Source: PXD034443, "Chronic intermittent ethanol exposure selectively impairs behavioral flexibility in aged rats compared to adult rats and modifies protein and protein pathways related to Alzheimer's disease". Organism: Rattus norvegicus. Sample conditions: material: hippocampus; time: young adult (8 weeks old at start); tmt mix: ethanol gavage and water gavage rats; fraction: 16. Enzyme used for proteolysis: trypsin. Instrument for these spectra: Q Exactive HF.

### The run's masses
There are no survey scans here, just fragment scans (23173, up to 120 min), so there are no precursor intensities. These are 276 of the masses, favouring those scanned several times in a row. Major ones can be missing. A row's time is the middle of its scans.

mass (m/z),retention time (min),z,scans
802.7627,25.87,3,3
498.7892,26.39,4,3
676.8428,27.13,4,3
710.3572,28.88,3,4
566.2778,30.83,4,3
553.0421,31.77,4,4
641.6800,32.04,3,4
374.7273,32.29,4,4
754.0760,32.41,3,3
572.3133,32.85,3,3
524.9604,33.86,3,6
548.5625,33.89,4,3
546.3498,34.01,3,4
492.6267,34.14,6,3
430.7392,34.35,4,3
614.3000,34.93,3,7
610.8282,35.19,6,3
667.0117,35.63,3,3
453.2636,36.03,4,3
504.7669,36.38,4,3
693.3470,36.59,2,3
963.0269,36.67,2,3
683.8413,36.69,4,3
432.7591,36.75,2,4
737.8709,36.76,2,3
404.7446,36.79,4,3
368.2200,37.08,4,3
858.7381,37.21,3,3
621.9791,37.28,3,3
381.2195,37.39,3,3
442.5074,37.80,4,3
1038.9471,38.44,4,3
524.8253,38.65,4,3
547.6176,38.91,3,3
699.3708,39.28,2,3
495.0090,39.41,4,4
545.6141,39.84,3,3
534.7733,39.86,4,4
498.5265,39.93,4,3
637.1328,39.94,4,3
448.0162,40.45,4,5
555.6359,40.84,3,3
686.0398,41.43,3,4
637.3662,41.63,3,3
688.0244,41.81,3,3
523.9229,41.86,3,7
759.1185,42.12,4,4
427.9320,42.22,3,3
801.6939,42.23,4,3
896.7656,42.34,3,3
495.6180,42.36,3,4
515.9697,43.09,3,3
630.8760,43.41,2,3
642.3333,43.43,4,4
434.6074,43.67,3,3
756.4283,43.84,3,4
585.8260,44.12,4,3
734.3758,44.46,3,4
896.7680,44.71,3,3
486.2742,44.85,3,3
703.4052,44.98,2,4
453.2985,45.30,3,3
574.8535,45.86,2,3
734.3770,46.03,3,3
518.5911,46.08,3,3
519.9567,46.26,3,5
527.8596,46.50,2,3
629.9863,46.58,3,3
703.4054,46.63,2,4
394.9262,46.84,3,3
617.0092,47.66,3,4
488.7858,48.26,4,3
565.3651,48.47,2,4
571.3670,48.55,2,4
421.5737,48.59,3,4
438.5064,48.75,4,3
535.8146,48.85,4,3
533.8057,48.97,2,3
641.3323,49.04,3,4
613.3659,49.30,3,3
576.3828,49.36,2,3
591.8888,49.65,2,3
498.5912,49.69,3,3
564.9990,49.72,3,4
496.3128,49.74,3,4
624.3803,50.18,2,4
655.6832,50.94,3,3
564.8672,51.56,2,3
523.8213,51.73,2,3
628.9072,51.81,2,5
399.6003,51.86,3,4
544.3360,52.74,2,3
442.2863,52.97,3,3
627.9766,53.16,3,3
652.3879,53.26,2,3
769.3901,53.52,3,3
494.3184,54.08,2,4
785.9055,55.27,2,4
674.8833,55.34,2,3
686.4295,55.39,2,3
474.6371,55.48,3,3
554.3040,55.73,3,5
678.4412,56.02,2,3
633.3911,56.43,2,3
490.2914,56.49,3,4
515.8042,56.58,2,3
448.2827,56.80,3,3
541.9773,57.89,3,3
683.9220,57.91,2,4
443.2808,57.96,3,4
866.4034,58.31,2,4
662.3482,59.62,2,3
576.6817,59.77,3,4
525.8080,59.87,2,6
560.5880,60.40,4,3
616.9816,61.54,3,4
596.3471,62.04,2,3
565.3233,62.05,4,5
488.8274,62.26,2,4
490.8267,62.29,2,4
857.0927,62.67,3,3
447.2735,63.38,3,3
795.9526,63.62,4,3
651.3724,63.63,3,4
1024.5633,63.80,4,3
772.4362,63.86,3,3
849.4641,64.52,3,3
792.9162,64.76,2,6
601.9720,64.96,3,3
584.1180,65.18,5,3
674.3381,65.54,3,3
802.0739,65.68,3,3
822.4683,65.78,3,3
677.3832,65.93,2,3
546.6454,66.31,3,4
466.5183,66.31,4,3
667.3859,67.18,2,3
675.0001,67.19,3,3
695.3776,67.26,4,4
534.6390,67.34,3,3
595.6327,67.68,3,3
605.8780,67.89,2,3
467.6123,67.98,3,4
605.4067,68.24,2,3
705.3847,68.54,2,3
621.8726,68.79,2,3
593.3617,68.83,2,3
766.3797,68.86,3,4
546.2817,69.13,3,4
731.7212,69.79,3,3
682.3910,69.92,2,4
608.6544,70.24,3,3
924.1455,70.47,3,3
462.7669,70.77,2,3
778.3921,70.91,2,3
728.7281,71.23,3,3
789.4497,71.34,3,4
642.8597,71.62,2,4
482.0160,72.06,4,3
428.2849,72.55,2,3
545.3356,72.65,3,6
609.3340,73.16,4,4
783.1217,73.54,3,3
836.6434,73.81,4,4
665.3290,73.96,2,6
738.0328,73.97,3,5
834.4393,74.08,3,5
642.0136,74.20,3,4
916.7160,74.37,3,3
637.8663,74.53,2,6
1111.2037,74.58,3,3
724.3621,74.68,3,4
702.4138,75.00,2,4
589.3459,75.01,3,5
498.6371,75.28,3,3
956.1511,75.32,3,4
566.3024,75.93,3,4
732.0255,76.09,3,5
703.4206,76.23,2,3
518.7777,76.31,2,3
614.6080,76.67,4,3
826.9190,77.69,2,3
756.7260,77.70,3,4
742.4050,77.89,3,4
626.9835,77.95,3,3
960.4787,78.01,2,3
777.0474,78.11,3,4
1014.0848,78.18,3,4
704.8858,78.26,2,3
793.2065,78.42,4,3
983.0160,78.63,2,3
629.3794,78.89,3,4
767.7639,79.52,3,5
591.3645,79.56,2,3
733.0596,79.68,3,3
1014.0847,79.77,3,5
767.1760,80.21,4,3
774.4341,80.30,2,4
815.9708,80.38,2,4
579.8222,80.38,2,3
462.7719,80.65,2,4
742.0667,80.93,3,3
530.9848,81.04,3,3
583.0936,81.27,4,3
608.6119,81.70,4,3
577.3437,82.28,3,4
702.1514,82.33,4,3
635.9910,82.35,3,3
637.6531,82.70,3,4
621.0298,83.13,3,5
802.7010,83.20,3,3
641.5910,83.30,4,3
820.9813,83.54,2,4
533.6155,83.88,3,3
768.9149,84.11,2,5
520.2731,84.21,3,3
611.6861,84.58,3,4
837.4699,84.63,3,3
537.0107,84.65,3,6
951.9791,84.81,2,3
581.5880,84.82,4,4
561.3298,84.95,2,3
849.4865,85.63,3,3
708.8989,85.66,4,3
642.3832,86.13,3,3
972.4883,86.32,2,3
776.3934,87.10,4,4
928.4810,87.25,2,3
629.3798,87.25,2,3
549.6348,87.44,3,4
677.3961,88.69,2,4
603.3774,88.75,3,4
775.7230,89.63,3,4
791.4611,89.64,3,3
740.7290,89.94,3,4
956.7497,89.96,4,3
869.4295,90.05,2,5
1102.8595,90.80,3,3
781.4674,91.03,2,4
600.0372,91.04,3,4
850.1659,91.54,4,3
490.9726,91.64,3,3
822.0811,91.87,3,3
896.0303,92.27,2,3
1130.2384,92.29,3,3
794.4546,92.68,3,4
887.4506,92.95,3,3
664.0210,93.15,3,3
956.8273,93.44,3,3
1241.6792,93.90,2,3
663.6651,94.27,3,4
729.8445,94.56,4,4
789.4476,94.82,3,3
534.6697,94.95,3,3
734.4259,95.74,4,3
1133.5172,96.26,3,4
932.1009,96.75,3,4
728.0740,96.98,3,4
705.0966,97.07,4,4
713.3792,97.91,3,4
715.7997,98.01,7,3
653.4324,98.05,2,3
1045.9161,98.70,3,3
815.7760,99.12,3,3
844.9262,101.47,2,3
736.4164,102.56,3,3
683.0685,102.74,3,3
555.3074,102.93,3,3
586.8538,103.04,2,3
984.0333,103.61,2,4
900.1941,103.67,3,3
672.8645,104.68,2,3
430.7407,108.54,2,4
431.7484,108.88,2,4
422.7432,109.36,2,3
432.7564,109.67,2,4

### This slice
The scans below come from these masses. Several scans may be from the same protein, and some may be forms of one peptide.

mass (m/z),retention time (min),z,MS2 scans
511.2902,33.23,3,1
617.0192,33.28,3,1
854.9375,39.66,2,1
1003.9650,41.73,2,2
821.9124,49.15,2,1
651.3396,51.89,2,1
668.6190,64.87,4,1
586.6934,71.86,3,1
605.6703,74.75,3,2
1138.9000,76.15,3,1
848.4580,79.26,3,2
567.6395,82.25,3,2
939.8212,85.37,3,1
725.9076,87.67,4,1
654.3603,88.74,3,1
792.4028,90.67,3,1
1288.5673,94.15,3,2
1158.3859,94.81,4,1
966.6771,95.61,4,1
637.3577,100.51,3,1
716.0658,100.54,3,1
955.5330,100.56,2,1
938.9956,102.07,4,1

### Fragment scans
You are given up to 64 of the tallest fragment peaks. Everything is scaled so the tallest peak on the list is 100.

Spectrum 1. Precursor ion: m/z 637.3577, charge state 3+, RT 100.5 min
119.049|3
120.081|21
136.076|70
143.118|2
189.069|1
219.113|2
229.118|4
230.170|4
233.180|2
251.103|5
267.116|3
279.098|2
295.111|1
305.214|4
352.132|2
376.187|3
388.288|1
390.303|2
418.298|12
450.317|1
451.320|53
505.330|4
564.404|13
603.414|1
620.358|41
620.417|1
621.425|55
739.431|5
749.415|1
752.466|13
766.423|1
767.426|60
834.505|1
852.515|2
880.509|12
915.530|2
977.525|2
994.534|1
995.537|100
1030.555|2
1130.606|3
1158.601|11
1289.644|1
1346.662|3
Peaks accounted for:
- y1 +K(tmtpro), 451.320
- y2 +I, 564.404
- y3 +G, 621.425
- y4 +M, 752.466
- y5 +Y, 915.530
- y6 +D, 1030.555
- b1 +(tmtpro)-I, 418.298
- b2 +S, 505.330
- b3 +D, 620.358
- b4 +F, 767.426
- b5 +L, 880.509
- b6 +D, 995.537
- b7 +Y, 1158.601
- b8 +M, 1289.644
- b9 +G, 1346.662
- y3-H2O, 603.414
- b4-H2O, 749.415
- b6-H2O, 977.525
- a1, 390.303
- a4, 739.431
- a5, 852.515
- a7, 1130.606
- internal-MG, 189.069
- internal-LD, 229.118
- internal-DY-CO, 251.103
- internal-YM-CO, 267.116
- internal-DY, 279.098
- internal-YM, 295.111
- internal-YMG, 352.132
- internal-DFL, 376.187
- F immonium, 120.081
- Y immonium, 136.076
- intact tag, 305.214
Top candidate: (tmtpro)-ISDFLDYMGIK(tmtpro) (prob. 0.99)
Protein: Hexokinase-1 (Hk1, P05708)

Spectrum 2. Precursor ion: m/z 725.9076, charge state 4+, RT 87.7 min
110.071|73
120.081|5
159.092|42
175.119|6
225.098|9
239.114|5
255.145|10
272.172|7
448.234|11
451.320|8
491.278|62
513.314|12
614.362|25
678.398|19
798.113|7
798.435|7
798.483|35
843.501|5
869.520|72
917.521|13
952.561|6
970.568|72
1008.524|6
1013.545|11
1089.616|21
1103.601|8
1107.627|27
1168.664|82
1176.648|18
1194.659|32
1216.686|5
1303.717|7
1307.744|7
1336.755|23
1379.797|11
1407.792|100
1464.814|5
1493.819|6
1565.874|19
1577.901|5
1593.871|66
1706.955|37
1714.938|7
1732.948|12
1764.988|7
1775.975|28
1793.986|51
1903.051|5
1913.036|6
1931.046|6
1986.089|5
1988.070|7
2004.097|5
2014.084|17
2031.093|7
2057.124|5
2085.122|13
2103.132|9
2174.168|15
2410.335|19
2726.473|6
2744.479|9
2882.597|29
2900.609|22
Peaks accounted for:
- y1 +R, 175.119
- y2 +P, 272.172
- y5 +GAL, 513.314
- y6 +T, 614.362
- y8 +AL, 798.483
- y9 +A, 869.520
- y10 +T, 970.568
- y11 +H, 1107.627
- y12 +S, 1194.659
- y13 +L, 1307.744
- y14 +W, 1493.819
- y17 +PAA, 1732.948
- y23, 2410.335
- b2 +(tmtpro)-AD, 491.278
- b5 +PVR, 843.501
- b8 +PID, 1168.664
- b10 +PA, 1336.755
- b11 +A, 1407.792
- b12 +W, 1593.871
- b13 +L, 1706.955
- b14 +S, 1793.986
- b15 +H, 1931.046
- b17 +TA, 2103.132
- b18 +A, 2174.168
- b24, 2726.473
- y2-NH3, 255.145
- y10-H2O, 952.561
- y11-H2O, 1089.616
- y12-H2O, 1176.648
- y17-H2O, 1714.938
- b14-H2O, 1775.975
- b15-H2O, 1913.036
- b16-H2O, 2014.084
- b17-H2O, 2085.122
- a11, 1379.797
- a12, 1565.874
- a15, 1903.051
- p, 2900.609
- internal-SH, 225.098
- internal-HT, 239.114
- internal-PVRPID, 678.398
- H immonium, 110.071
- W immonium, 159.092
Top candidate: (tmtpro)-ADPVRPIDPAAWLSHTAALTGALPR (prob. 0.99)
Protein: Segment polarity protein dishevelled homolog DVL-1 (Dvl1, Q9WVB9)

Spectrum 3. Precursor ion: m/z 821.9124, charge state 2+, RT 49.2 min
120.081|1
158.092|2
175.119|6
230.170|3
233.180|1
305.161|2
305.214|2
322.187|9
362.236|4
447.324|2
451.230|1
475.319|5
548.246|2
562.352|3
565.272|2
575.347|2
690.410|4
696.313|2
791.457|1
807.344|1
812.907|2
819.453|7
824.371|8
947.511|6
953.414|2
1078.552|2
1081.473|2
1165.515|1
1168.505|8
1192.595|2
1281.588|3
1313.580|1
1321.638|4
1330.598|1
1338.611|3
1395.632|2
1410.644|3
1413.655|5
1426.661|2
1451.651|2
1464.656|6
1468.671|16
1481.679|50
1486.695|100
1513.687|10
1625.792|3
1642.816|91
Peaks accounted for:
- y1 +R, 175.119
- y2 +F, 322.187
- y3 +E, 451.230
- y4 +N, 565.272
- y5 +M, 696.313
- y6 +Q, 824.371
- y7 +E, 953.414
- y8 +Q, 1081.473
- y9 +S, 1168.505
- y10 +I, 1281.588
- b1 +(tmtpro)-G, 362.236
- b2 +I, 475.319
- b3 +S, 562.352
- b4 +Q, 690.410
- b5 +E, 819.453
- b6 +Q, 947.511
- b7 +M, 1078.552
- b8 +N, 1192.595
- b9 +E, 1321.638
- y1-NH3, 158.092
- y2-NH3, 305.161
- y4-NH3, 548.246
- y6-NH3, 807.344
- a2, 447.324
- a5, 791.457
- p-H2O++, 812.907
- p, 1642.816
- F immonium, 120.081
- intact tag, 305.214
Top candidate: (tmtpro)-GISQEQMNEFR (prob. 0.99)
Protein: Alpha-actinin-1 (Actn1, Q9Z1P2)

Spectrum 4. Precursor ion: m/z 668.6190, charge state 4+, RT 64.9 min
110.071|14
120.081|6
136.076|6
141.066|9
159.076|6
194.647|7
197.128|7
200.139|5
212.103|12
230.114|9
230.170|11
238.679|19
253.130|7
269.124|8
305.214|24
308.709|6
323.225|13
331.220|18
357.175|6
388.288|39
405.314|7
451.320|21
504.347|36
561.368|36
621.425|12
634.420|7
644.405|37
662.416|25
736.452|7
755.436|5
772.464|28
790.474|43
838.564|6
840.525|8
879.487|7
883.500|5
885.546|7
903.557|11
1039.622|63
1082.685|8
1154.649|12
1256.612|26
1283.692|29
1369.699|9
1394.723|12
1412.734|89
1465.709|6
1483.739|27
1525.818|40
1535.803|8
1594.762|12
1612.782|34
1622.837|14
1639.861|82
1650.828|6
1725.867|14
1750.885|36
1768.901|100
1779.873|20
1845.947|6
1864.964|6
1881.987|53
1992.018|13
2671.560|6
Peaks accounted for:
- y1 +K(tmtpro), 451.320
- y3 +GL, 621.425
- y4 +D, 736.452
- y6 +FR, 1039.622
- y7 +D, 1154.649
- y8 +E, 1283.692
- y9 +E, 1412.734
- y10 +I, 1525.818
- y11 +N, 1639.861
- y12 +E, 1768.901
- y13 +I, 1881.987
- b2 +K(tmtpro)A, 504.347
- b3 +G, 561.368
- b4 +T, 662.416
- b5 +Q, 790.474
- b6 +I, 903.557
- y9-H2O, 1394.723
- y11-NH3, 1622.837
- y12-H2O, 1750.885
- y13-NH3, 1864.964
- b4-H2O, 644.405
- b5-H2O, 772.464
- b6-H2O, 885.546
- a1, 405.314
- a4, 634.420
- internal-GT-H2O, 141.066
- internal-GT, 159.076
- internal-TQ-H2O, 212.103
- internal-TQ, 230.114
- internal-IEN, 357.175
- F immonium, 120.081
- intact tag, 305.214
Top candidate: K(tmtpro)AGTQIENIEEDFRDGLK(tmtpro) (prob. 0.85) or (tmtpro)-KAGTQIENIEEDFRDGLK(tmtpro) (prob. 0.10)
The site of the modification is ambiguous.
Protein: Alpha-actinin-1 (Actn1, Q9Z1P2)

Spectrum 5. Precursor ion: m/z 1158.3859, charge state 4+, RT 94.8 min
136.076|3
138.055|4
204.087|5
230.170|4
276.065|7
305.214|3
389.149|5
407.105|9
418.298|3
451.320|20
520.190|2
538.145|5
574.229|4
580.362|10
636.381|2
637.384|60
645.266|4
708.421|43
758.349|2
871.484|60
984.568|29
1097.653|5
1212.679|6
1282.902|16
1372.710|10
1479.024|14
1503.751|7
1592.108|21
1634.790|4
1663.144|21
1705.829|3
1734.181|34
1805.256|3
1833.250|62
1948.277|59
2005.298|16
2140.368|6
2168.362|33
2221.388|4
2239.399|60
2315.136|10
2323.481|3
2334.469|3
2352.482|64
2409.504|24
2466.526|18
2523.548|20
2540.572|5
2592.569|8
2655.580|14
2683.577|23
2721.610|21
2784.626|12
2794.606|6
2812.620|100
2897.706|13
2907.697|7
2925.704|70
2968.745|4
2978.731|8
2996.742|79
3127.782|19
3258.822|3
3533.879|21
Peaks accounted for:
- y1 +K(tmtpro), 451.320
- y2 +E, 580.362
- y3 +G, 637.384
- y4 +A, 708.421
- y5 +Y, 871.484
- y6 +I, 984.568
- y7 +I, 1097.653
- y8 +D, 1212.679
- y9 +C(cam), 1372.710
- y10 +M, 1503.751
- y11 +M, 1634.790
- y12 +A, 1705.829
- b1 +(tmtpro)-I, 418.298
- b3 +K(tmtpro)K(tmtpro), 1282.902
- b5 +PV, 1479.024
- b6 +I, 1592.108
- b7 +A, 1663.144
- b8 +A, 1734.181
- b9 +V, 1833.250
- b10 +N(deam), 1948.277
- b11 +G, 2005.298
- b12 +Y, 2168.362
- b13 +A, 2239.399
- b14 +L, 2352.482
- b15 +G, 2409.504
- b16 +G, 2466.526
- b17 +G, 2523.548
- b18 +C(cam), 2683.577
- b19 +E, 2812.620
- b20 +L, 2925.704
- b21 +A, 2996.742
- b22 +M, 3127.782
- b23 +M, 3258.822
- b25 +C(cam)D, 3533.879
- b13-H2O, 2221.388
- b14-H2O, 2334.469
- b19-H2O, 2794.606
- b20-H2O, 2907.697
- b21-H2O, 2978.731
- a9, 1805.256
- a12, 2140.368
- a18, 2655.580
- a19, 2784.626
- a20, 2897.706
- a21, 2968.745
- internal-C(cam)D, 276.065
- internal-C(cam)DI, 389.149
- internal-MC(cam)D, 407.105
- internal-MC(cam)DI, 520.190
- internal-MMC(cam)D, 538.145
- Y immonium, 136.076
- intact tag, 305.214
Top candidate: (tmtpro)-IK(tmtpro)K(tmtpro)PVIAAVN(deam)GYALGGGC(cam)ELAMMC(cam)DIIYAGEK(tmtpro) (prob. 0.98)
Protein: Enoyl-CoA hydratase, mitochondrial (Echs1, P14604)

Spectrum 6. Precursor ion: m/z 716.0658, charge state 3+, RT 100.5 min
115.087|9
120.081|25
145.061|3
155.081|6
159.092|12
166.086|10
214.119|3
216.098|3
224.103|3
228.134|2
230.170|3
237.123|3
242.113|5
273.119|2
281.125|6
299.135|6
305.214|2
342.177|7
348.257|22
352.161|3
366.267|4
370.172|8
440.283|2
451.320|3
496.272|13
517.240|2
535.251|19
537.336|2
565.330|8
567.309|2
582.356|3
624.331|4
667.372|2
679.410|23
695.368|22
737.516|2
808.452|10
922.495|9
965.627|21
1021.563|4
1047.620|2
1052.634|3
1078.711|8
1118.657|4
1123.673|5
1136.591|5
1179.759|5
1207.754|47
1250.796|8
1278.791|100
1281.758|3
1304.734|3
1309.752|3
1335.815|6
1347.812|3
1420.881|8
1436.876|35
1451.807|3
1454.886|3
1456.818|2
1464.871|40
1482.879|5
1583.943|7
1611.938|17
Peaks accounted for:
- y1 +F, 166.086
- y2 +A, 237.123
- y6, 535.251
- b1 +(tmtpro)-K(tmtpro), 737.516
- b3 +LD, 965.627
- b4 +L, 1078.711
- b5 +E, 1207.754
- b6 +A, 1278.791
- b7 +W, 1464.871
- b8 +F, 1611.938
- y6-H2O, 517.240
- a5, 1179.759
- a6, 1250.796
- a7, 1436.876
- a8, 1583.943
- internal-GS, 145.061
- internal-PG, 155.081
- internal-SGA, 216.098
- internal-PGS-H2O, 224.103
- internal-PGS, 242.113
- internal-GSGA, 273.119
- internal-PGSG, 299.135
- internal-PGSGA, 370.172
- F immonium, 120.081
- W immonium, 159.092
- intact tag, 305.214
Top candidate: (tmtpro)-K(tmtpro)LDLEAWFPGSGAF (prob. 0.99)
Protein: Serine--tRNA ligase, cytoplasmic (Sars1, Q6P799)

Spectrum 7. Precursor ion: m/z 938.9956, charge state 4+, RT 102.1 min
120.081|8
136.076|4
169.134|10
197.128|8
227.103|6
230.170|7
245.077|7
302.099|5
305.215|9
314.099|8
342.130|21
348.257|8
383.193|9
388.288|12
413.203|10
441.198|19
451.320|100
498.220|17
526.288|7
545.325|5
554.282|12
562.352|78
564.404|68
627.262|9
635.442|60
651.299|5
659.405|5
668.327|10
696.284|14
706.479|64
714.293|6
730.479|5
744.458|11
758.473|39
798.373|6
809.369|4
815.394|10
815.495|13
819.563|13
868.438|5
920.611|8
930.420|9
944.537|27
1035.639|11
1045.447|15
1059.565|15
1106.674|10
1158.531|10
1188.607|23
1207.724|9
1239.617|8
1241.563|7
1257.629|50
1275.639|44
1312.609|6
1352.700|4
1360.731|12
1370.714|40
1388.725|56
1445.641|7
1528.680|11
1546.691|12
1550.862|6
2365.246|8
Peaks accounted for:
- y1 +K(tmtpro), 451.320
- y2 +L, 564.404
- y3 +A, 635.442
- y4 +A, 706.479
- y5 +L, 819.563
- y6 +T, 920.611
- y7 +D, 1035.639
- y8 +A, 1106.674
- y9 +T, 1207.724
- y12 +DDL, 1550.862
- y19, 2365.246
- b2 +K(tmtpro)E, 562.352
- b3 +P, 659.405
- b4 +V, 758.473
- b5 +G, 815.495
- b6 +E, 944.537
- b7 +D, 1059.565
- b8 +E, 1188.607
- b9 +S, 1275.639
- b10 +I, 1388.725
- b2-NH3, 545.325
- b9-H2O, 1257.629
- b10-H2O, 1370.714
- a4, 730.479
- a10, 1360.731
- internal-PV-CO, 169.134
- internal-PV, 197.128
- internal-EP, 227.103
- internal-ED, 245.077
- internal-GED, 302.099
- internal-PED, 342.130
- internal-EPVG, 383.193
- internal-PEDV, 441.198
- internal-PVGED, 498.220
- internal-PEDVL, 554.282
- internal-PVGEDE, 627.262
- internal-PEDVLN, 668.327
- F immonium, 120.081
- intact tag, 305.215
Top candidate: K(tmtpro)EPVGEDESIPEDVLNFDDLTADTLAALK(tmtpro) (prob. 0.99)
Protein: Serine--tRNA ligase, cytoplasmic (Sars1, Q6P799)

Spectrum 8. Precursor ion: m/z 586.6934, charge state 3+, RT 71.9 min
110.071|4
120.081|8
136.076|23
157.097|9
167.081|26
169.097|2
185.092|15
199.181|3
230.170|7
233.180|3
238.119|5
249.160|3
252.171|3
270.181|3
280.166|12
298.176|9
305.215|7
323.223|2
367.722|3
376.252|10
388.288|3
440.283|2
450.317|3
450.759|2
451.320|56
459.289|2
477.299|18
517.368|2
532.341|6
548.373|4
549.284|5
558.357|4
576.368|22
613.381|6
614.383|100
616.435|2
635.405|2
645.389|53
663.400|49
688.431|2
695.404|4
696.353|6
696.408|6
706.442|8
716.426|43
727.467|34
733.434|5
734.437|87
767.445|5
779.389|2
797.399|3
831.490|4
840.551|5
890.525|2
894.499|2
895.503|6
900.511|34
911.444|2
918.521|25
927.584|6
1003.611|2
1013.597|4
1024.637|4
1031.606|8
Peaks accounted for:
- y1 +K(tmtpro), 451.320
- y2 +Y, 614.383
- y3 +L, 727.467
- y4 +L, 840.551
- y5 +S, 927.584
- y6 +P, 1024.637
- b1 +(tmtpro)-A, 376.252
- b2 +T, 477.299
- b3 +V, 576.368
- b4 +S, 663.400
- b5 +A, 734.437
- b6 +P, 831.490
- b7 +S, 918.521
- b8 +L, 1031.606
- b2-H2O, 459.289
- b3-H2O, 558.357
- b4-H2O, 645.389
- b5-H2O, 716.426
- b7-H2O, 900.511
- b8-H2O, 1013.597
- a3, 548.373
- a4, 635.405
- a5, 706.442
- a7, 890.525
- a8, 1003.611
- internal-PS-CO, 157.097
- internal-PS-H2O, 167.081
- internal-AP, 169.097
- internal-PS, 185.092
- internal-PSL-H2O, 280.166
- internal-PSL, 298.176
- Y immonium, 136.076
- intact tag, 305.215
Top candidate: (tmtpro)-ATVSAPSLLYK(tmtpro) (prob. 0.99)
Protein: Activating signal cointegrator 1 complex subunit 1 (Ascc1, G3V619)

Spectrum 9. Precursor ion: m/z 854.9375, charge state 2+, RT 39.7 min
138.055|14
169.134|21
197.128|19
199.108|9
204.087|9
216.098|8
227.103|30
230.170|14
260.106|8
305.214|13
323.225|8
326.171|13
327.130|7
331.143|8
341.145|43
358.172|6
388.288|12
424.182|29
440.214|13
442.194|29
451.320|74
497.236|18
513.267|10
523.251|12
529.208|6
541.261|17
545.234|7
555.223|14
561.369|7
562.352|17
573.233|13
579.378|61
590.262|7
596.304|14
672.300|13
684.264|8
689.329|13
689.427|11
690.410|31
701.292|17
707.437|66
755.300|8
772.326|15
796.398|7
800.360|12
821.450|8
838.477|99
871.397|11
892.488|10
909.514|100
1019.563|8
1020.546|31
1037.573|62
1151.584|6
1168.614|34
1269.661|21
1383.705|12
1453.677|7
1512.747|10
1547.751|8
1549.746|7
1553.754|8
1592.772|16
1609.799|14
Peaks accounted for:
- y1 +K(tmtpro), 451.320
- y2 +Q, 579.378
- y3 +Q, 707.437
- y4 +M, 838.477
- y5 +A, 909.514
- y6 +Q, 1037.573
- y7 +M, 1168.614
- y8 +T, 1269.661
- y9 +N, 1383.705
- y10 +E, 1512.747
- y11 +P, 1609.799
- b2 +VP, 197.128
- b3 +E, 326.171
- b4 +N, 440.214
- b5 +T, 541.261
- b6 +M, 672.300
- b7 +Q, 800.360
- b8 +A, 871.397
- y2-H2O, 561.369
- y2-NH3, 562.352
- y3-H2O, 689.427
- y3-NH3, 690.410
- y4-NH3, 821.450
- y5-NH3, 892.488
- y6-NH3, 1020.546
- y7-NH3, 1151.584
- y11-NH3, 1592.772
- y11-H2O++, 796.398
- b5-H2O, 523.251
- a2, 169.134
- a5, 513.267
- internal-PE-CO, 199.108
- internal-NT, 216.098
- internal-PE, 227.103
- internal-MQ, 260.106
- internal-MQA, 331.143
- internal-PEN, 341.145
- internal-PENT, 442.194
- internal-PENTM, 573.233
- internal-PENTMQ, 701.292
- intact tag, 305.214
Top candidate: VPENTMQAMQQK(tmtpro) (prob. 0.99)
Protein: Alpha-actinin-1 (Actn1, Q9Z1P2)

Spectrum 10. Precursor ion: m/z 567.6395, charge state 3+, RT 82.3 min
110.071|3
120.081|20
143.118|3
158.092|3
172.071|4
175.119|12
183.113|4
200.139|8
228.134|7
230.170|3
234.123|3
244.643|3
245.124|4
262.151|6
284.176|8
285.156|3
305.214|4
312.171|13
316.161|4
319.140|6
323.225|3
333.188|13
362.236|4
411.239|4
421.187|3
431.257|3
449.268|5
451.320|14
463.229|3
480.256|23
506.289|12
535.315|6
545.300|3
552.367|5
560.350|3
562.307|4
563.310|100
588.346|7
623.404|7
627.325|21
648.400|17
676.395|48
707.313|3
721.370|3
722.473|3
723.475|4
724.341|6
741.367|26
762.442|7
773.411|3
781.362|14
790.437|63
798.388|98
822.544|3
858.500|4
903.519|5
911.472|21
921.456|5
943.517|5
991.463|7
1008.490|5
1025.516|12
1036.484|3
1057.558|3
Peaks accounted for:
- y1 +R, 175.119
- y2 +S, 262.151
- y3 +A, 333.188
- y4 +F, 480.256
- y5 +F, 627.325
- y6 +N, 741.367
- y7 +G, 798.388
- y8 +L, 911.472
- y9 +N, 1025.516
- b1 +(tmtpro)-G, 362.236
- b2 +S, 449.268
- b3 +G, 506.289
- b4 +G, 563.310
- b5 +L, 676.395
- b6 +N, 790.437
- b7 +L, 903.519
- y1-NH3, 158.092
- y2-NH3, 245.124
- y3-NH3, 316.161
- y4-NH3, 463.229
- y6-NH3, 724.341
- y7-NH3, 781.362
- y9-NH3, 1008.490
- b2-H2O, 431.257
- b4-H2O, 545.300
- b6-NH3, 773.411
- b8-NH3, 943.517
- b9-NH3, 1057.558
- a4, 535.315
- a5, 648.400
- a6, 762.442
- internal-GN, 172.071
- internal-LN-CO, 200.139
- internal-LN, 228.134
- internal-GLN, 285.156
- internal-GNF, 319.140
- F immonium, 120.081
- intact tag, 305.214
Top candidate: (tmtpro)-GSGGLNLGNFFASR (prob. 0.99)
Protein: Peptidylglycine alpha-amidating monooxygenase (Pam, P14925)

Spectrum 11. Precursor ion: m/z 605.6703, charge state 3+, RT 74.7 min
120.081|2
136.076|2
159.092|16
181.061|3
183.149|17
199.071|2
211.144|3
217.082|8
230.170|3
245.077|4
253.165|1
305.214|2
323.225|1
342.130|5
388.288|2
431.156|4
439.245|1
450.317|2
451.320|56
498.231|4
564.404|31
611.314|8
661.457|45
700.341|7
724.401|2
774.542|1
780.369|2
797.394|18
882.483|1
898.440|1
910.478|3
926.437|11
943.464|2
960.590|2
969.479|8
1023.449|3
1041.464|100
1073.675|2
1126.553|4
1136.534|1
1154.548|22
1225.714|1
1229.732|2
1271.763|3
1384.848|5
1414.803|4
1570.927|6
Peaks accounted for:
- y1 +K(tmtpro), 451.320
- y2 +I, 564.404
- y3 +P, 661.457
- y4 +L, 774.542
- y8, 1271.763
- y9 +L, 1384.848
- y10 +W, 1570.927
- b2 +DE, 245.077
- b3 +W, 431.156
- b5 +LR, 700.341
- b6 +P, 797.394
- b7 +E, 926.437
- b8 +D, 1041.464
- b9 +L, 1154.548
- b6-NH3, 780.369
- b8-H2O, 1023.449
- b9-H2O, 1136.534
- a2, 217.082
- a7, 898.440
- a9, 1126.553
- internal-LP-CO, 183.149
- internal-LP, 211.144
- internal-PED, 342.130
- internal-RPED, 498.231
- W immonium, 159.092
- intact tag, 305.214
Top candidate: DEWLRPEDLPIK(tmtpro) (prob. 0.99)
Protein: Serine--tRNA ligase, cytoplasmic (Sars1, Q6P799)

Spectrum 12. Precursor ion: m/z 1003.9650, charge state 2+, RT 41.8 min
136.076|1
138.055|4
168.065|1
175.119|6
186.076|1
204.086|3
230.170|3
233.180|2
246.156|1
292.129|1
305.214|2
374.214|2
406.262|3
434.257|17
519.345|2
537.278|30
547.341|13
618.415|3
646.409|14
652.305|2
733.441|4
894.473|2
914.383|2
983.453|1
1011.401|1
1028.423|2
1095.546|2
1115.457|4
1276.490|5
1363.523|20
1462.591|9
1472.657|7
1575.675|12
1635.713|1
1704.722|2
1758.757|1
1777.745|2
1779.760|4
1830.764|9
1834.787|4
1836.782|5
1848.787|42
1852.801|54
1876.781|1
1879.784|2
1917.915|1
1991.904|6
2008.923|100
Peaks accounted for:
- y1 +R, 175.119
- y2 +A, 246.156
- y3 +Q, 374.214
- y4 +Y, 537.278
- y5 +D, 652.305
- b1 +(tmtpro)-E, 434.257
- b2 +L, 547.341
- b3 +V, 646.409
- b4 +S, 733.441
- a1, 406.262
- a2, 519.345
- a3, 618.415
- Y immonium, 136.076
- intact tag, 305.214
Top candidate: (tmtpro)-ELVSC(cam)SNC(cam)TDYQAR (prob. 0.99)
Protein: Serine--tRNA ligase, cytoplasmic (Sars1, Q6P799)

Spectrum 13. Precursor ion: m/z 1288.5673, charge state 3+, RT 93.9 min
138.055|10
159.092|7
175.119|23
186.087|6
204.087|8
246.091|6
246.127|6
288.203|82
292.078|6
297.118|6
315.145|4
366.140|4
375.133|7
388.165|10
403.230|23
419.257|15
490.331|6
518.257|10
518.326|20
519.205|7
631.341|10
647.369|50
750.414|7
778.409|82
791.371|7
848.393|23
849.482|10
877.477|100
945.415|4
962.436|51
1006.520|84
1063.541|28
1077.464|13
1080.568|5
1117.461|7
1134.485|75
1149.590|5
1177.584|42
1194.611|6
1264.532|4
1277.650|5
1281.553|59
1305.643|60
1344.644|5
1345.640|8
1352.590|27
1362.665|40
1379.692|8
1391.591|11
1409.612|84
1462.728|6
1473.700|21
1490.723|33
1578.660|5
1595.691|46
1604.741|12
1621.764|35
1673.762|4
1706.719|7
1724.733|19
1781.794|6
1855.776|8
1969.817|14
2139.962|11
Peaks accounted for:
- y1 +R, 175.119
- y2 +I, 288.203
- y3 +D, 403.230
- y4 +D, 518.257
- y5 +L, 631.341
- y6 +C(cam), 791.371
- y7 +G, 848.393
- y8 +N, 962.436
- y9 +D, 1077.464
- y10 +G, 1134.485
- y11 +F, 1281.553
- y12 +A, 1352.590
- y13 +G, 1409.612
- y14 +W, 1595.691
- y15 +E, 1724.733
- y16 +M, 1855.776
- y17 +N, 1969.817
- b1 +(tmtpro)-N, 419.257
- b2 +V, 518.326
- b3 +E, 647.369
- b4 +M, 778.409
- b5 +V, 877.477
- b6 +E, 1006.520
- b7 +G, 1063.541
- b8 +N, 1177.584
- b9 +Q, 1305.643
- b10 +G, 1362.665
- b11 +Q, 1490.723
- b12 +M, 1621.764
- b13 +C(cam), 1781.794
- b16 +INM, 2139.962
- y8-NH3, 945.415
- y10-NH3, 1117.461
- y11-NH3, 1264.532
- y13-H2O, 1391.591
- y14-NH3, 1578.660
- y15-H2O, 1706.719
- b10-H2O, 1344.644
- b10-NH3, 1345.640
- b11-NH3, 1473.700
- b12-NH3, 1604.741
- a2, 490.331
- a4, 750.414
- a5, 849.482
- a8, 1149.590
- a9, 1277.650
- a11, 1462.728
- internal-QG, 186.087
- internal-NM, 246.091
- internal-MC(cam), 292.078
- internal-WGA, 315.145
- internal-NME, 375.133
- internal-C(cam)IN, 388.165
- internal-MC(cam)IN, 519.205
- W immonium, 159.092
Top candidate: (tmtpro)-NVEMVEGNQGQMC(cam)INMEWGAFGDNGC(cam)LDDIR (prob. 0.99)
Protein: Hexokinase-1 (Hk1, P05708)

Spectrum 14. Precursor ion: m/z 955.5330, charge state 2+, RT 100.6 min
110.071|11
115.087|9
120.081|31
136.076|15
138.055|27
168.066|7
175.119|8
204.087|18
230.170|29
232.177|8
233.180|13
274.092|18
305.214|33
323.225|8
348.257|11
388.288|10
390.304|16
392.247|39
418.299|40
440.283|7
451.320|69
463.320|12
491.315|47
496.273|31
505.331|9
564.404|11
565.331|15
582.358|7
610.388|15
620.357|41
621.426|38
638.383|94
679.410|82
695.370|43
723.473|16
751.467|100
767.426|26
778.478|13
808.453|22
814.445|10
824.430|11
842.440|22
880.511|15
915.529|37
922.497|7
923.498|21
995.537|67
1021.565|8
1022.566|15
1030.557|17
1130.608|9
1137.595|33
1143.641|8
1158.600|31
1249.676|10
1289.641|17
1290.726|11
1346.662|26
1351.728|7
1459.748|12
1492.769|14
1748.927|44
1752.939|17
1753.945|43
Same neutral mass as scan 1, at another charge and at about the same time. Shared peaks include scan 1's b7, b8, b9, y1, y2, y3, y5 and y6.
Peaks accounted for:
- y1 +K(tmtpro), 451.320
- y2 +I, 564.404
- y3 +G, 621.426
- y5 +YM, 915.529
- y6 +D, 1030.557
- y7 +L, 1143.641
- y10 +SDF, 1492.769
- b1 +(tmtpro)-I, 418.299
- b2 +S, 505.331
- b3 +D, 620.357
- b4 +F, 767.426
- b5 +L, 880.511
- b6 +D, 995.537
- b7 +Y, 1158.600
- b8 +M, 1289.641
- b9 +G, 1346.662
- b10 +I, 1459.748
- a1, 390.304
- a7, 1130.608
- F immonium, 120.081
- Y immonium, 136.076
- intact tag, 305.214
Top candidate: (tmtpro)-ISDFLDYMGIK(tmtpro) (prob. 0.99)
Protein: Hexokinase-1 (Hk1, P05708)

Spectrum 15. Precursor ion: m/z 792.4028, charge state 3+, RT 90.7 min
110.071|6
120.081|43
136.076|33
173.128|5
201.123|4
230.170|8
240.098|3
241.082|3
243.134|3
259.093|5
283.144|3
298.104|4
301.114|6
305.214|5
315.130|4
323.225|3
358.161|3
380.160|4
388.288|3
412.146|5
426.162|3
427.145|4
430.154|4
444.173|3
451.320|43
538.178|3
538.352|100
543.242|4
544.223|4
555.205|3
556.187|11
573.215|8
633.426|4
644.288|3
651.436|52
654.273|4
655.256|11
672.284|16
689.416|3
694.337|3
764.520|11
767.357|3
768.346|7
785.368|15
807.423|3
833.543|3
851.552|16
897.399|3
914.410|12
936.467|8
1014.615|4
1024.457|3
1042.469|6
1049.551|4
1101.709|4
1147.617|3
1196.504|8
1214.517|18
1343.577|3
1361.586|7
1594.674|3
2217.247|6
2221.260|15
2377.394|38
Peaks accounted for:
- y1 +K(tmtpro), 451.320
- y2 +S, 538.352
- y3 +L, 651.436
- y4 +L, 764.520
- y5 +S, 851.552
- y6 +Y, 1014.615
- b3 +QGE, 315.130
- b4 +E, 444.173
- b5 +E, 573.215
- b6 +V, 672.284
- b7 +L, 785.368
- b8 +E, 914.410
- b9 +Q, 1042.469
- b11 +GD, 1214.517
- b12 +F, 1361.586
- y3-H2O, 633.426
- y5-H2O, 833.543
- b3-NH3, 298.104
- b4-H2O, 426.162
- b4-NH3, 427.145
- b5-H2O, 555.205
- b5-NH3, 556.187
- b6-H2O, 654.273
- b6-NH3, 655.256
- b7-H2O, 767.357
- b7-NH3, 768.346
- b9-H2O, 1024.457
- b11-H2O, 1196.504
- b12-H2O, 1343.577
- a6, 644.288
- internal-SL-CO, 173.128
- internal-SL, 201.123
- internal-EE-H2O, 241.082
- internal-LE, 243.134
- internal-EE, 259.093
- internal-QGD, 301.114
- internal-EEV, 358.161
- internal-EQGD, 430.154
- F immonium, 120.081
- Y immonium, 136.076
- intact tag, 305.214
Top candidate: QGEEEVLEQGDFYSLLSK(tmtpro) (prob. 0.95)
Protein: Peptidylglycine alpha-amidating monooxygenase (Pam, P14925)

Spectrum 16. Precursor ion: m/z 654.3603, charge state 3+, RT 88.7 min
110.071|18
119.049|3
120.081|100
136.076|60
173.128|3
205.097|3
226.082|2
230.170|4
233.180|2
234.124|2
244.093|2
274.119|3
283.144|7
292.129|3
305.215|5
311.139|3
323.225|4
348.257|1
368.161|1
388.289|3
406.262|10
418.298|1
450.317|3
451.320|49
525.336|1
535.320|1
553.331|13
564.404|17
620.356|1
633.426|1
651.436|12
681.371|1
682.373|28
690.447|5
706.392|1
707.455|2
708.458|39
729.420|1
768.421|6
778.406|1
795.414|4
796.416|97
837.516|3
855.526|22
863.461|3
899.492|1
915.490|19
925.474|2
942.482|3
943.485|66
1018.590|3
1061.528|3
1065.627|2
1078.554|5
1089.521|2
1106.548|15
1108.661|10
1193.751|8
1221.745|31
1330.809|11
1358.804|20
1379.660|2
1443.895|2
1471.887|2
Peaks accounted for:
- y1 +K(tmtpro), 451.320
- y2 +L, 564.404
- y3 +S, 651.436
- y4 +G, 708.458
- y5 +F, 855.526
- y6 +Y, 1018.590
- y10++, 778.406
- b1 +(tmtpro)-T, 406.262
- b2 +F, 553.331
- b3 +E, 682.373
- b4 +N, 796.416
- b5 +F, 943.485
- b6 +Y, 1106.548
- y3-H2O, 633.426
- y4-H2O, 690.447
- y5-H2O, 837.516
- b2-H2O, 535.320
- b5-H2O, 925.474
- b6-NH3, 1089.521
- b9-H2O, 1379.660
- a2, 525.336
- a4, 768.421
- a5, 915.490
- a6, 1078.554
- internal-FG, 205.097
- internal-EN-H2O, 226.082
- internal-EN, 244.093
- internal-FGS-H2O, 274.119
- internal-FY-CO, 283.144
- internal-FGS, 292.129
- internal-FY, 311.139
- internal-YFG, 368.161
- F immonium, 120.081
- Y immonium, 136.076
- intact tag, 305.215
Top candidate: (tmtpro)-TFENFYFGSLK(tmtpro) (prob. 0.99)
Protein: Activating signal cointegrator 1 complex subunit 1 (Ascc1, G3V619)

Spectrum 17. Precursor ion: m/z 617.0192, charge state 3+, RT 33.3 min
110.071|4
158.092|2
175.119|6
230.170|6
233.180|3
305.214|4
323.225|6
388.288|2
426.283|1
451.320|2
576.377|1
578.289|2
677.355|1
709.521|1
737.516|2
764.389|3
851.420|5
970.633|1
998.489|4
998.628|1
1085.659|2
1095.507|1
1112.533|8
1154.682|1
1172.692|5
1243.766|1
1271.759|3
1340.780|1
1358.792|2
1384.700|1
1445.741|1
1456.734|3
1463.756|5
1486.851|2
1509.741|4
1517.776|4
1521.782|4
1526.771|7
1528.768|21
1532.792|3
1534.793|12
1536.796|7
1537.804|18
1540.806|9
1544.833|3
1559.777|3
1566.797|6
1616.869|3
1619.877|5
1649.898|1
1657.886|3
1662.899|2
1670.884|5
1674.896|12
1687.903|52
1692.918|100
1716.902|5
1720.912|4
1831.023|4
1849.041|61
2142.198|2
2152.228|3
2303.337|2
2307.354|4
Peaks accounted for:
- y1 +R, 175.119
- y5, 578.289
- y6 +V, 677.355
- y7 +S, 764.389
- y8 +S, 851.420
- y9 +F, 998.489
- y10 +N, 1112.533
- b1 +(tmtpro)-K(tmtpro), 737.516
- b2++ +N, 426.283
- b3 +F, 998.628
- b4 +S, 1085.659
- b5 +S, 1172.692
- b6 +V, 1271.759
- b7 +S, 1358.792
- b8 +Q, 1486.851
- y1-NH3, 158.092
- y10-NH3, 1095.507
- b5-H2O, 1154.682
- b7-H2O, 1340.780
- a1, 709.521
- a3, 970.633
- a6, 1243.766
- p, 1849.041
- intact tag, 305.214
Top candidate: (tmtpro)-K(tmtpro)NFSSVSQSTR (prob. 0.90)
Protein: 5-azacytidine induced gene 1 (Predicted), isoform CRA_a (Cep131, A6HLA8)

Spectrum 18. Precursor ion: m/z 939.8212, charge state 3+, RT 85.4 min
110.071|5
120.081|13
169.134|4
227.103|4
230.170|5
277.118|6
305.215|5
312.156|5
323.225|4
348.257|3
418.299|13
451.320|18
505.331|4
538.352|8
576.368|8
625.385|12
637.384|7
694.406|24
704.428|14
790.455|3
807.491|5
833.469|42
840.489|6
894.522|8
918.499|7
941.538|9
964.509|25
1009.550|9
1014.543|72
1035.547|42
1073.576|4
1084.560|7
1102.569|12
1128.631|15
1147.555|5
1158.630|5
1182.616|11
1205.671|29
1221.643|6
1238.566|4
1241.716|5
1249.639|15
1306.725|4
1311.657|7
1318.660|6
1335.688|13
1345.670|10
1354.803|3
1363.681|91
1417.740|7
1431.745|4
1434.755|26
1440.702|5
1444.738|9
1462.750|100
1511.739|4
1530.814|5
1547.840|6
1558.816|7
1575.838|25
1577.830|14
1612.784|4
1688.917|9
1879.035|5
Peaks accounted for:
- y1 +K(tmtpro), 451.320
- y3 +GE, 637.384
- y4 +G, 694.406
- y5 +L, 807.491
- y6 +S, 894.522
- y7 +D, 1009.550
- y9 +PV, 1205.671
- y10 +T, 1306.725
- b2 +(tmtpro)-SL, 505.331
- b3 +A, 576.368
- b4 +Q, 704.428
- b5 +E, 833.469
- b6 +M, 964.509
- b7 +A, 1035.547
- b8 +F, 1182.616
- b9 +E, 1311.657
- b10 +E, 1440.702
- b11 +A, 1511.739
- b12 +T, 1612.784
- internal-PVD, 312.156
- F immonium, 120.081
- intact tag, 305.215
Top candidate: (tmtpro)-SLAQEMAFEEATPVDSLGGEK(tmtpro) (prob. 0.98)
Protein: Dickkopf-related protein 3 (Q9ES33)

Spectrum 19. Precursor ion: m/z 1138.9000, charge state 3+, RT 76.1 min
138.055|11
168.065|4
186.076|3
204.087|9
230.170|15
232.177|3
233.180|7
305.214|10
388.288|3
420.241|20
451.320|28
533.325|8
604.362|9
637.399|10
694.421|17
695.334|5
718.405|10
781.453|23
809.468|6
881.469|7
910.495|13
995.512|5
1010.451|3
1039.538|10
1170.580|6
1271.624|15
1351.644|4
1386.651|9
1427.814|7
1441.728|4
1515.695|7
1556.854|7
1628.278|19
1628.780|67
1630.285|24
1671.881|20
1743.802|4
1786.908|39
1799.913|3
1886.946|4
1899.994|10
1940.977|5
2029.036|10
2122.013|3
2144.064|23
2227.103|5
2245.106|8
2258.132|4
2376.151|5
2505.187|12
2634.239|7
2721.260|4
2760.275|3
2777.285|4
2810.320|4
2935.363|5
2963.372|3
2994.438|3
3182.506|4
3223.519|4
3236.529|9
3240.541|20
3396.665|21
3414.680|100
Peaks accounted for:
- y1 +K(tmtpro), 451.320
- y2 +W, 637.399
- y3 +G, 694.421
- y4 +S, 781.453
- y5 +E, 910.495
- y6 +E, 1039.538
- y7 +M, 1170.580
- y8 +T, 1271.624
- y9 +D, 1386.651
- y10 +E, 1515.695
- y11 +I, 1628.780
- y12 +D, 1743.802
- b1 +(tmtpro)-D, 420.241
- b2 +I, 533.325
- b3 +A, 604.362
- b4 +N, 718.405
- b5 +Y, 881.469
- b6 +N, 995.512
- b7 +K(tmtpro), 1427.814
- b8 +E, 1556.854
- b9 +D, 1671.881
- b10 +D, 1786.908
- b11 +I, 1899.994
- b12 +E, 2029.036
- b13 +D, 2144.064
- b14 +T, 2245.106
- b15 +M, 2376.151
- b16 +E, 2505.187
- b17 +E, 2634.239
- b18 +S, 2721.260
- b14-H2O, 2227.103
- b19-H2O, 2760.275
- p, 3414.680
- intact tag, 305.214
Top candidate: (tmtpro)-DIANYNK(tmtpro)EDDIEDTMEESGWK(tmtpro) (prob. 0.99)
Protein: Transmembrane 9 superfamily member 4 (Tm9sf4, Q4KLL4)

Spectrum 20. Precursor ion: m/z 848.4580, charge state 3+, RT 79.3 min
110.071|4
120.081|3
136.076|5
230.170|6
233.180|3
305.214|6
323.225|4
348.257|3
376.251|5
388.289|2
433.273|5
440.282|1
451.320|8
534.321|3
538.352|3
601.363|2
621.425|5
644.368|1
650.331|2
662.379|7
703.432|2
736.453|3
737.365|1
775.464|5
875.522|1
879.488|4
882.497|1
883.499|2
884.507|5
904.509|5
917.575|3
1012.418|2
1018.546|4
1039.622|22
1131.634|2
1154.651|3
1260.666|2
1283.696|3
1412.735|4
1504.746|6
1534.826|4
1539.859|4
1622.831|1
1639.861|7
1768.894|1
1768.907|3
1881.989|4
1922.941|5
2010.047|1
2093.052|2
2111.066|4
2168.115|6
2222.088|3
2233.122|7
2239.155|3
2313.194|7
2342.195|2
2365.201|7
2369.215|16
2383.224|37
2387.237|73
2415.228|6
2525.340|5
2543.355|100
Relative to scan 4, the neutral mass is about 128.09 Da lighter. Recurring here: scan 4's y4, y6, y7, y8, y9, y11, y12 and y13. Shifted by that mass: that scan's b2 to 376.251 (b1 here), b3 to 433.273 (b2 here), b4 to 534.321 (b3 here), b5 to 662.379 (b4 here), b6 to 775.464 (b5 here).
Peaks accounted for:
- y1 +K(tmtpro), 451.320
- y3 +GL, 621.425
- y4 +D, 736.453
- y6 +FR, 1039.622
- y7 +D, 1154.651
- y8 +E, 1283.696
- y9 +E, 1412.735
- y11 +NI, 1639.861
- y12 +E, 1768.907
- y13 +I, 1881.989
- y14 +Q, 2010.047
- y16 +GT, 2168.115
- b1 +(tmtpro)-A, 376.251
- b2 +G, 433.273
- b3 +T, 534.321
- b4 +Q, 662.379
- b5 +I, 775.464
- b6 +E, 904.509
- b7 +N, 1018.546
- b8 +I, 1131.634
- b9 +E, 1260.666
- b11 +ED, 1504.746
- b14 +FRD, 1922.941
- b16 +GL, 2093.052
- y5-NH3, 875.522
- y11-NH3, 1622.831
- b4-H2O, 644.368
- a1, 348.257
- p, 2543.355
- F immonium, 120.081
- intact tag, 305.214
Top candidate: (tmtpro)-AGTQIENIEEDFRDGLK(tmtpro) (prob. 0.99)
Protein: Alpha-actinin-1 (Actn1, Q9Z1P2)

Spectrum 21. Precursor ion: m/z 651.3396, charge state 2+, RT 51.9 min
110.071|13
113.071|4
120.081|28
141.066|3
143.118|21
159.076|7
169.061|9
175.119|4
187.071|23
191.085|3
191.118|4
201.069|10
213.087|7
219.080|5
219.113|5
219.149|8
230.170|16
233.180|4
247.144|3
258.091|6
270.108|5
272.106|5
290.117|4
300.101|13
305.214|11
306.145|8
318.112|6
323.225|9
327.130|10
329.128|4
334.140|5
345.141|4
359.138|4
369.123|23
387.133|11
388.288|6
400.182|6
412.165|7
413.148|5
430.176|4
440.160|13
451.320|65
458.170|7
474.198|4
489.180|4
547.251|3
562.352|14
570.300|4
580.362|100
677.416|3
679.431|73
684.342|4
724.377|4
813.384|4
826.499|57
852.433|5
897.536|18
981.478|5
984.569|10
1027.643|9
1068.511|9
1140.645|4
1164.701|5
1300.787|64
Peaks accounted for:
- y1 +K(tmtpro), 451.320
- y2 +E, 580.362
- y3 +V, 679.431
- y4 +F, 826.499
- y5 +A, 897.536
- y6 +S, 984.569
- b2 +EG, 187.071
- b3 +M, 318.112
- y2-H2O, 562.352
- b2-H2O, 169.061
- b3-H2O, 300.101
- b4-H2O, 387.133
- b5-H2O, 458.170
- a2, 159.076
- a3, 290.117
- internal-MS-CO, 191.085
- internal-AF-CO, 191.118
- internal-MS-H2O, 201.069
- internal-MS, 219.080
- internal-AF, 219.113
- internal-FV-CO, 219.149
- internal-FV, 247.144
- internal-SAF, 306.145
- F immonium, 120.081
- intact tag, 305.214
Top candidate: EGMSAFVEK(tmtpro) (prob. 0.99)
Protein: Enoyl-CoA hydratase, mitochondrial (Echs1, P14604)

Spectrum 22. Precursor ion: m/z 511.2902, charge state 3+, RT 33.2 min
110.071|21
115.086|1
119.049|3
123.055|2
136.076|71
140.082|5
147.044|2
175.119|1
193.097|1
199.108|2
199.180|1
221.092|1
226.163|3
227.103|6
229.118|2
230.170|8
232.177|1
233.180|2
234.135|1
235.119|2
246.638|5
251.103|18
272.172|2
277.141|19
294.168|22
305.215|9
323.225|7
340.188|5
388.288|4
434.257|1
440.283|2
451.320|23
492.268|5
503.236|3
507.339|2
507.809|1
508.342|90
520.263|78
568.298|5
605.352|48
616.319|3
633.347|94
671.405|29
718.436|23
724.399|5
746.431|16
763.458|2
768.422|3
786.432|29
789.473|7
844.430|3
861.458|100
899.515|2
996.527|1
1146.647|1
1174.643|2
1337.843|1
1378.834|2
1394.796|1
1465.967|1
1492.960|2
Peaks accounted for:
- y1 +K(tmtpro), 451.320
- y1++, 226.163
- y2 +G, 508.342
- y3 +Y, 671.405
- y4 +D, 786.432
- y5 +I, 899.515
- y9, 1394.796
- b2 +HR, 294.168
- b4 +PE, 520.263
- b5 +L, 633.347
- b6 +I, 746.431
- b7 +D, 861.458
- y4-H2O, 768.422
- b2-NH3, 277.141
- b4-NH3, 503.236
- b5-NH3, 616.319
- b7-NH3, 844.430
- a4, 492.268
- a5, 605.352
- a6, 718.436
- internal-YG-CO, 193.097
- internal-PE-CO, 199.108
- internal-YG, 221.092
- internal-PE, 227.103
- internal-ID, 229.118
- internal-PEL, 340.188
- internal-PELID, 568.298
- H immonium, 110.071
- Y immonium, 136.076
- intact tag, 305.215
Top candidate: HRPELIDYGK(tmtpro) (prob. 0.99)
Protein: Alpha-actinin-1 (Actn1, Q9Z1P2)

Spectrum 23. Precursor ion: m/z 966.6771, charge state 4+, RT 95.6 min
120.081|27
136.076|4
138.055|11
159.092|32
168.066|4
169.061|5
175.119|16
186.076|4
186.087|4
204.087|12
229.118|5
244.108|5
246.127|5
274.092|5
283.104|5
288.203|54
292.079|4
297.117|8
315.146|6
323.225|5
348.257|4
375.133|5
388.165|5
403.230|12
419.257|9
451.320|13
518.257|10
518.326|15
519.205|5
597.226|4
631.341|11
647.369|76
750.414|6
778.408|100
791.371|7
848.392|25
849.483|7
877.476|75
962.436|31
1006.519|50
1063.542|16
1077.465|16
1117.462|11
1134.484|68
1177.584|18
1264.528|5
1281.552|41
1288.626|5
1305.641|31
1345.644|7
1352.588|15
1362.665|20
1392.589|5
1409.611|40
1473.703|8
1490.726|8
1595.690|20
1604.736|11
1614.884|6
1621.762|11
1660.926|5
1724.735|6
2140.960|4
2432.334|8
The same neutral mass as scan 13, in a different charge state, but 2 min later. The peaks in common include scan 13's y8, y9, y10, y11, y12, y13, y14 and y15.
Peaks accounted for:
- y1 +R, 175.119
- y2 +I, 288.203
- y3 +D, 403.230
- y4 +D, 518.257
- y5 +L, 631.341
- y6 +C(cam), 791.371
- y7 +G, 848.392
- y8 +N, 962.436
- y9 +D, 1077.465
- y10 +G, 1134.484
- y11 +F, 1281.552
- y12 +A, 1352.588
- y13 +G, 1409.611
- y14 +W, 1595.690
- y15 +E, 1724.735
- b1 +(tmtpro)-N, 419.257
- b2 +V, 518.326
- b3 +E, 647.369
- b4 +M, 778.408
- b5 +V, 877.476
- b6 +E, 1006.519
- b7 +G, 1063.542
- b8 +N, 1177.584
- b9 +Q, 1305.641
- b10 +G, 1362.665
- b11 +Q, 1490.726
- b12 +M, 1621.762
- y10-NH3, 1117.462
- y11-NH3, 1264.528
- y13-NH3, 1392.589
- b9-NH3, 1288.626
- b10-NH3, 1345.644
- b11-NH3, 1473.703
- b12-NH3, 1604.736
- a4, 750.414
- a5, 849.483
- internal-QG, 186.087
- internal-VE, 229.118
- internal-WG, 244.108
- internal-MC(cam), 292.079
- internal-WGA, 315.146
- internal-NME, 375.133
- internal-C(cam)IN, 388.165
- internal-MC(cam)IN, 519.205
- F immonium, 120.081
- W immonium, 159.092
Top candidate: (tmtpro)-NVEMVEGNQGQMC(cam)INMEWGAFGDNGC(cam)LDDIR (prob. 0.99)
Protein: Hexokinase-1 (Hk1, P05708)

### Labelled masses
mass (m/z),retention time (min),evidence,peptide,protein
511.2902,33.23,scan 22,HRPELIDYGK(tmtpro),Actn1
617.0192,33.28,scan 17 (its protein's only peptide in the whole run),(tmtpro)-K(tmtpro)NFSSVSQSTR,Cep131 (rests on one peptide)
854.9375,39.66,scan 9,VPENTMQAMQQK(tmtpro),Actn1
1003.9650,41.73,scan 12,(tmtpro)-ELVSC(cam)SNC(cam)TDYQAR,Sars1
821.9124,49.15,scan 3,(tmtpro)-GISQEQMNEFR,Actn1
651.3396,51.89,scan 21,EGMSAFVEK(tmtpro),Echs1
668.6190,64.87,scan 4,K(tmtpro)AGTQIENIEEDFRDGLK(tmtpro) (site uncertain),Actn1
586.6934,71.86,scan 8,(tmtpro)-ATVSAPSLLYK(tmtpro),Ascc1
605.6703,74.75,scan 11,DEWLRPEDLPIK(tmtpro),Sars1
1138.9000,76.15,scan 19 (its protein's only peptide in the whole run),(tmtpro)-DIANYNK(tmtpro)EDDIEDTMEESGWK(tmtpro),Tm9sf4 (rests on one peptide)
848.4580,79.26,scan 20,(tmtpro)-AGTQIENIEEDFRDGLK(tmtpro),Actn1
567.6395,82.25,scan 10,(tmtpro)-GSGGLNLGNFFASR,Pam
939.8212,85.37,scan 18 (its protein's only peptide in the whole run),(tmtpro)-SLAQEMAFEEATPVDSLGGEK(tmtpro),Dickkopf-related protein 3 (Q9ES33) (rests on one peptide)
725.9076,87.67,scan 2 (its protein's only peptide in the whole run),(tmtpro)-ADPVRPIDPAAWLSHTAALTGALPR,Dvl1 (rests on one peptide)
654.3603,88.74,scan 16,(tmtpro)-TFENFYFGSLK(tmtpro),Ascc1
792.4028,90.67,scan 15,QGEEEVLEQGDFYSLLSK(tmtpro),Pam
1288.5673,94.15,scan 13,(tmtpro)-NVEMVEGNQGQMC(cam)INMEWGAFGDNGC(cam)LDDIR,Hk1
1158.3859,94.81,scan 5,(tmtpro)-IK(tmtpro)K(tmtpro)PVIAAVN(deam)GYALGGGC(cam)ELAMMC(cam)DIIYAGEK(tmtpro),Echs1
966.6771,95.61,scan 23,(tmtpro)-NVEMVEGNQGQMC(cam)INMEWGAFGDNGC(cam)LDDIR,Hk1
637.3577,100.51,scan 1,(tmtpro)-ISDFLDYMGIK(tmtpro),Hk1
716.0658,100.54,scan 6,(tmtpro)-K(tmtpro)LDLEAWFPGSGAF,Sars1
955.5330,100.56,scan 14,(tmtpro)-ISDFLDYMGIK(tmtpro),Hk1
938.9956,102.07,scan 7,K(tmtpro)EPVGEDESIPEDVLNFDDLTADTLAALK(tmtpro),Sars1

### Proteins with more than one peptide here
- Scans 1, 13, 14 and 23: 2 peptides of Hexokinase-1 (Hk1, P05708). These scans cover residues 582-592 and 692-722 of its 918 residues.
- Scans 3, 4, 9, 20 and 22: 5 peptides of Alpha-actinin-1 (Actn1, Q9Z1P2). These scans cover residues 47-64, 186-195, 301-312 and 742-752 of its 892 residues.
- Scans 5 and 21: 2 peptides of Enoyl-CoA hydratase, mitochondrial (Echs1, P14604). These scans cover residues 126-157 and 274-282 of its 290 residues.
- Scans 6, 7, 11 and 12: 4 peptides of Serine--tRNA ligase, cytoplasmic (Sars1, Q6P799). These scans cover residues 71-99, 282-293, 376-389 and 391-404 of its 512 residues.
- Scans 8 and 16: 2 peptides of Activating signal cointegrator 1 complex subunit 1 (Ascc1, G3V619). These scans cover residues 147-157 and 406-416 of its 443 residues.
- Scans 10 and 15: 2 peptides of Peptidylglycine alpha-amidating monooxygenase (Pam, P14925). These scans cover residues 384-401 and 920-933 of its 976 residues.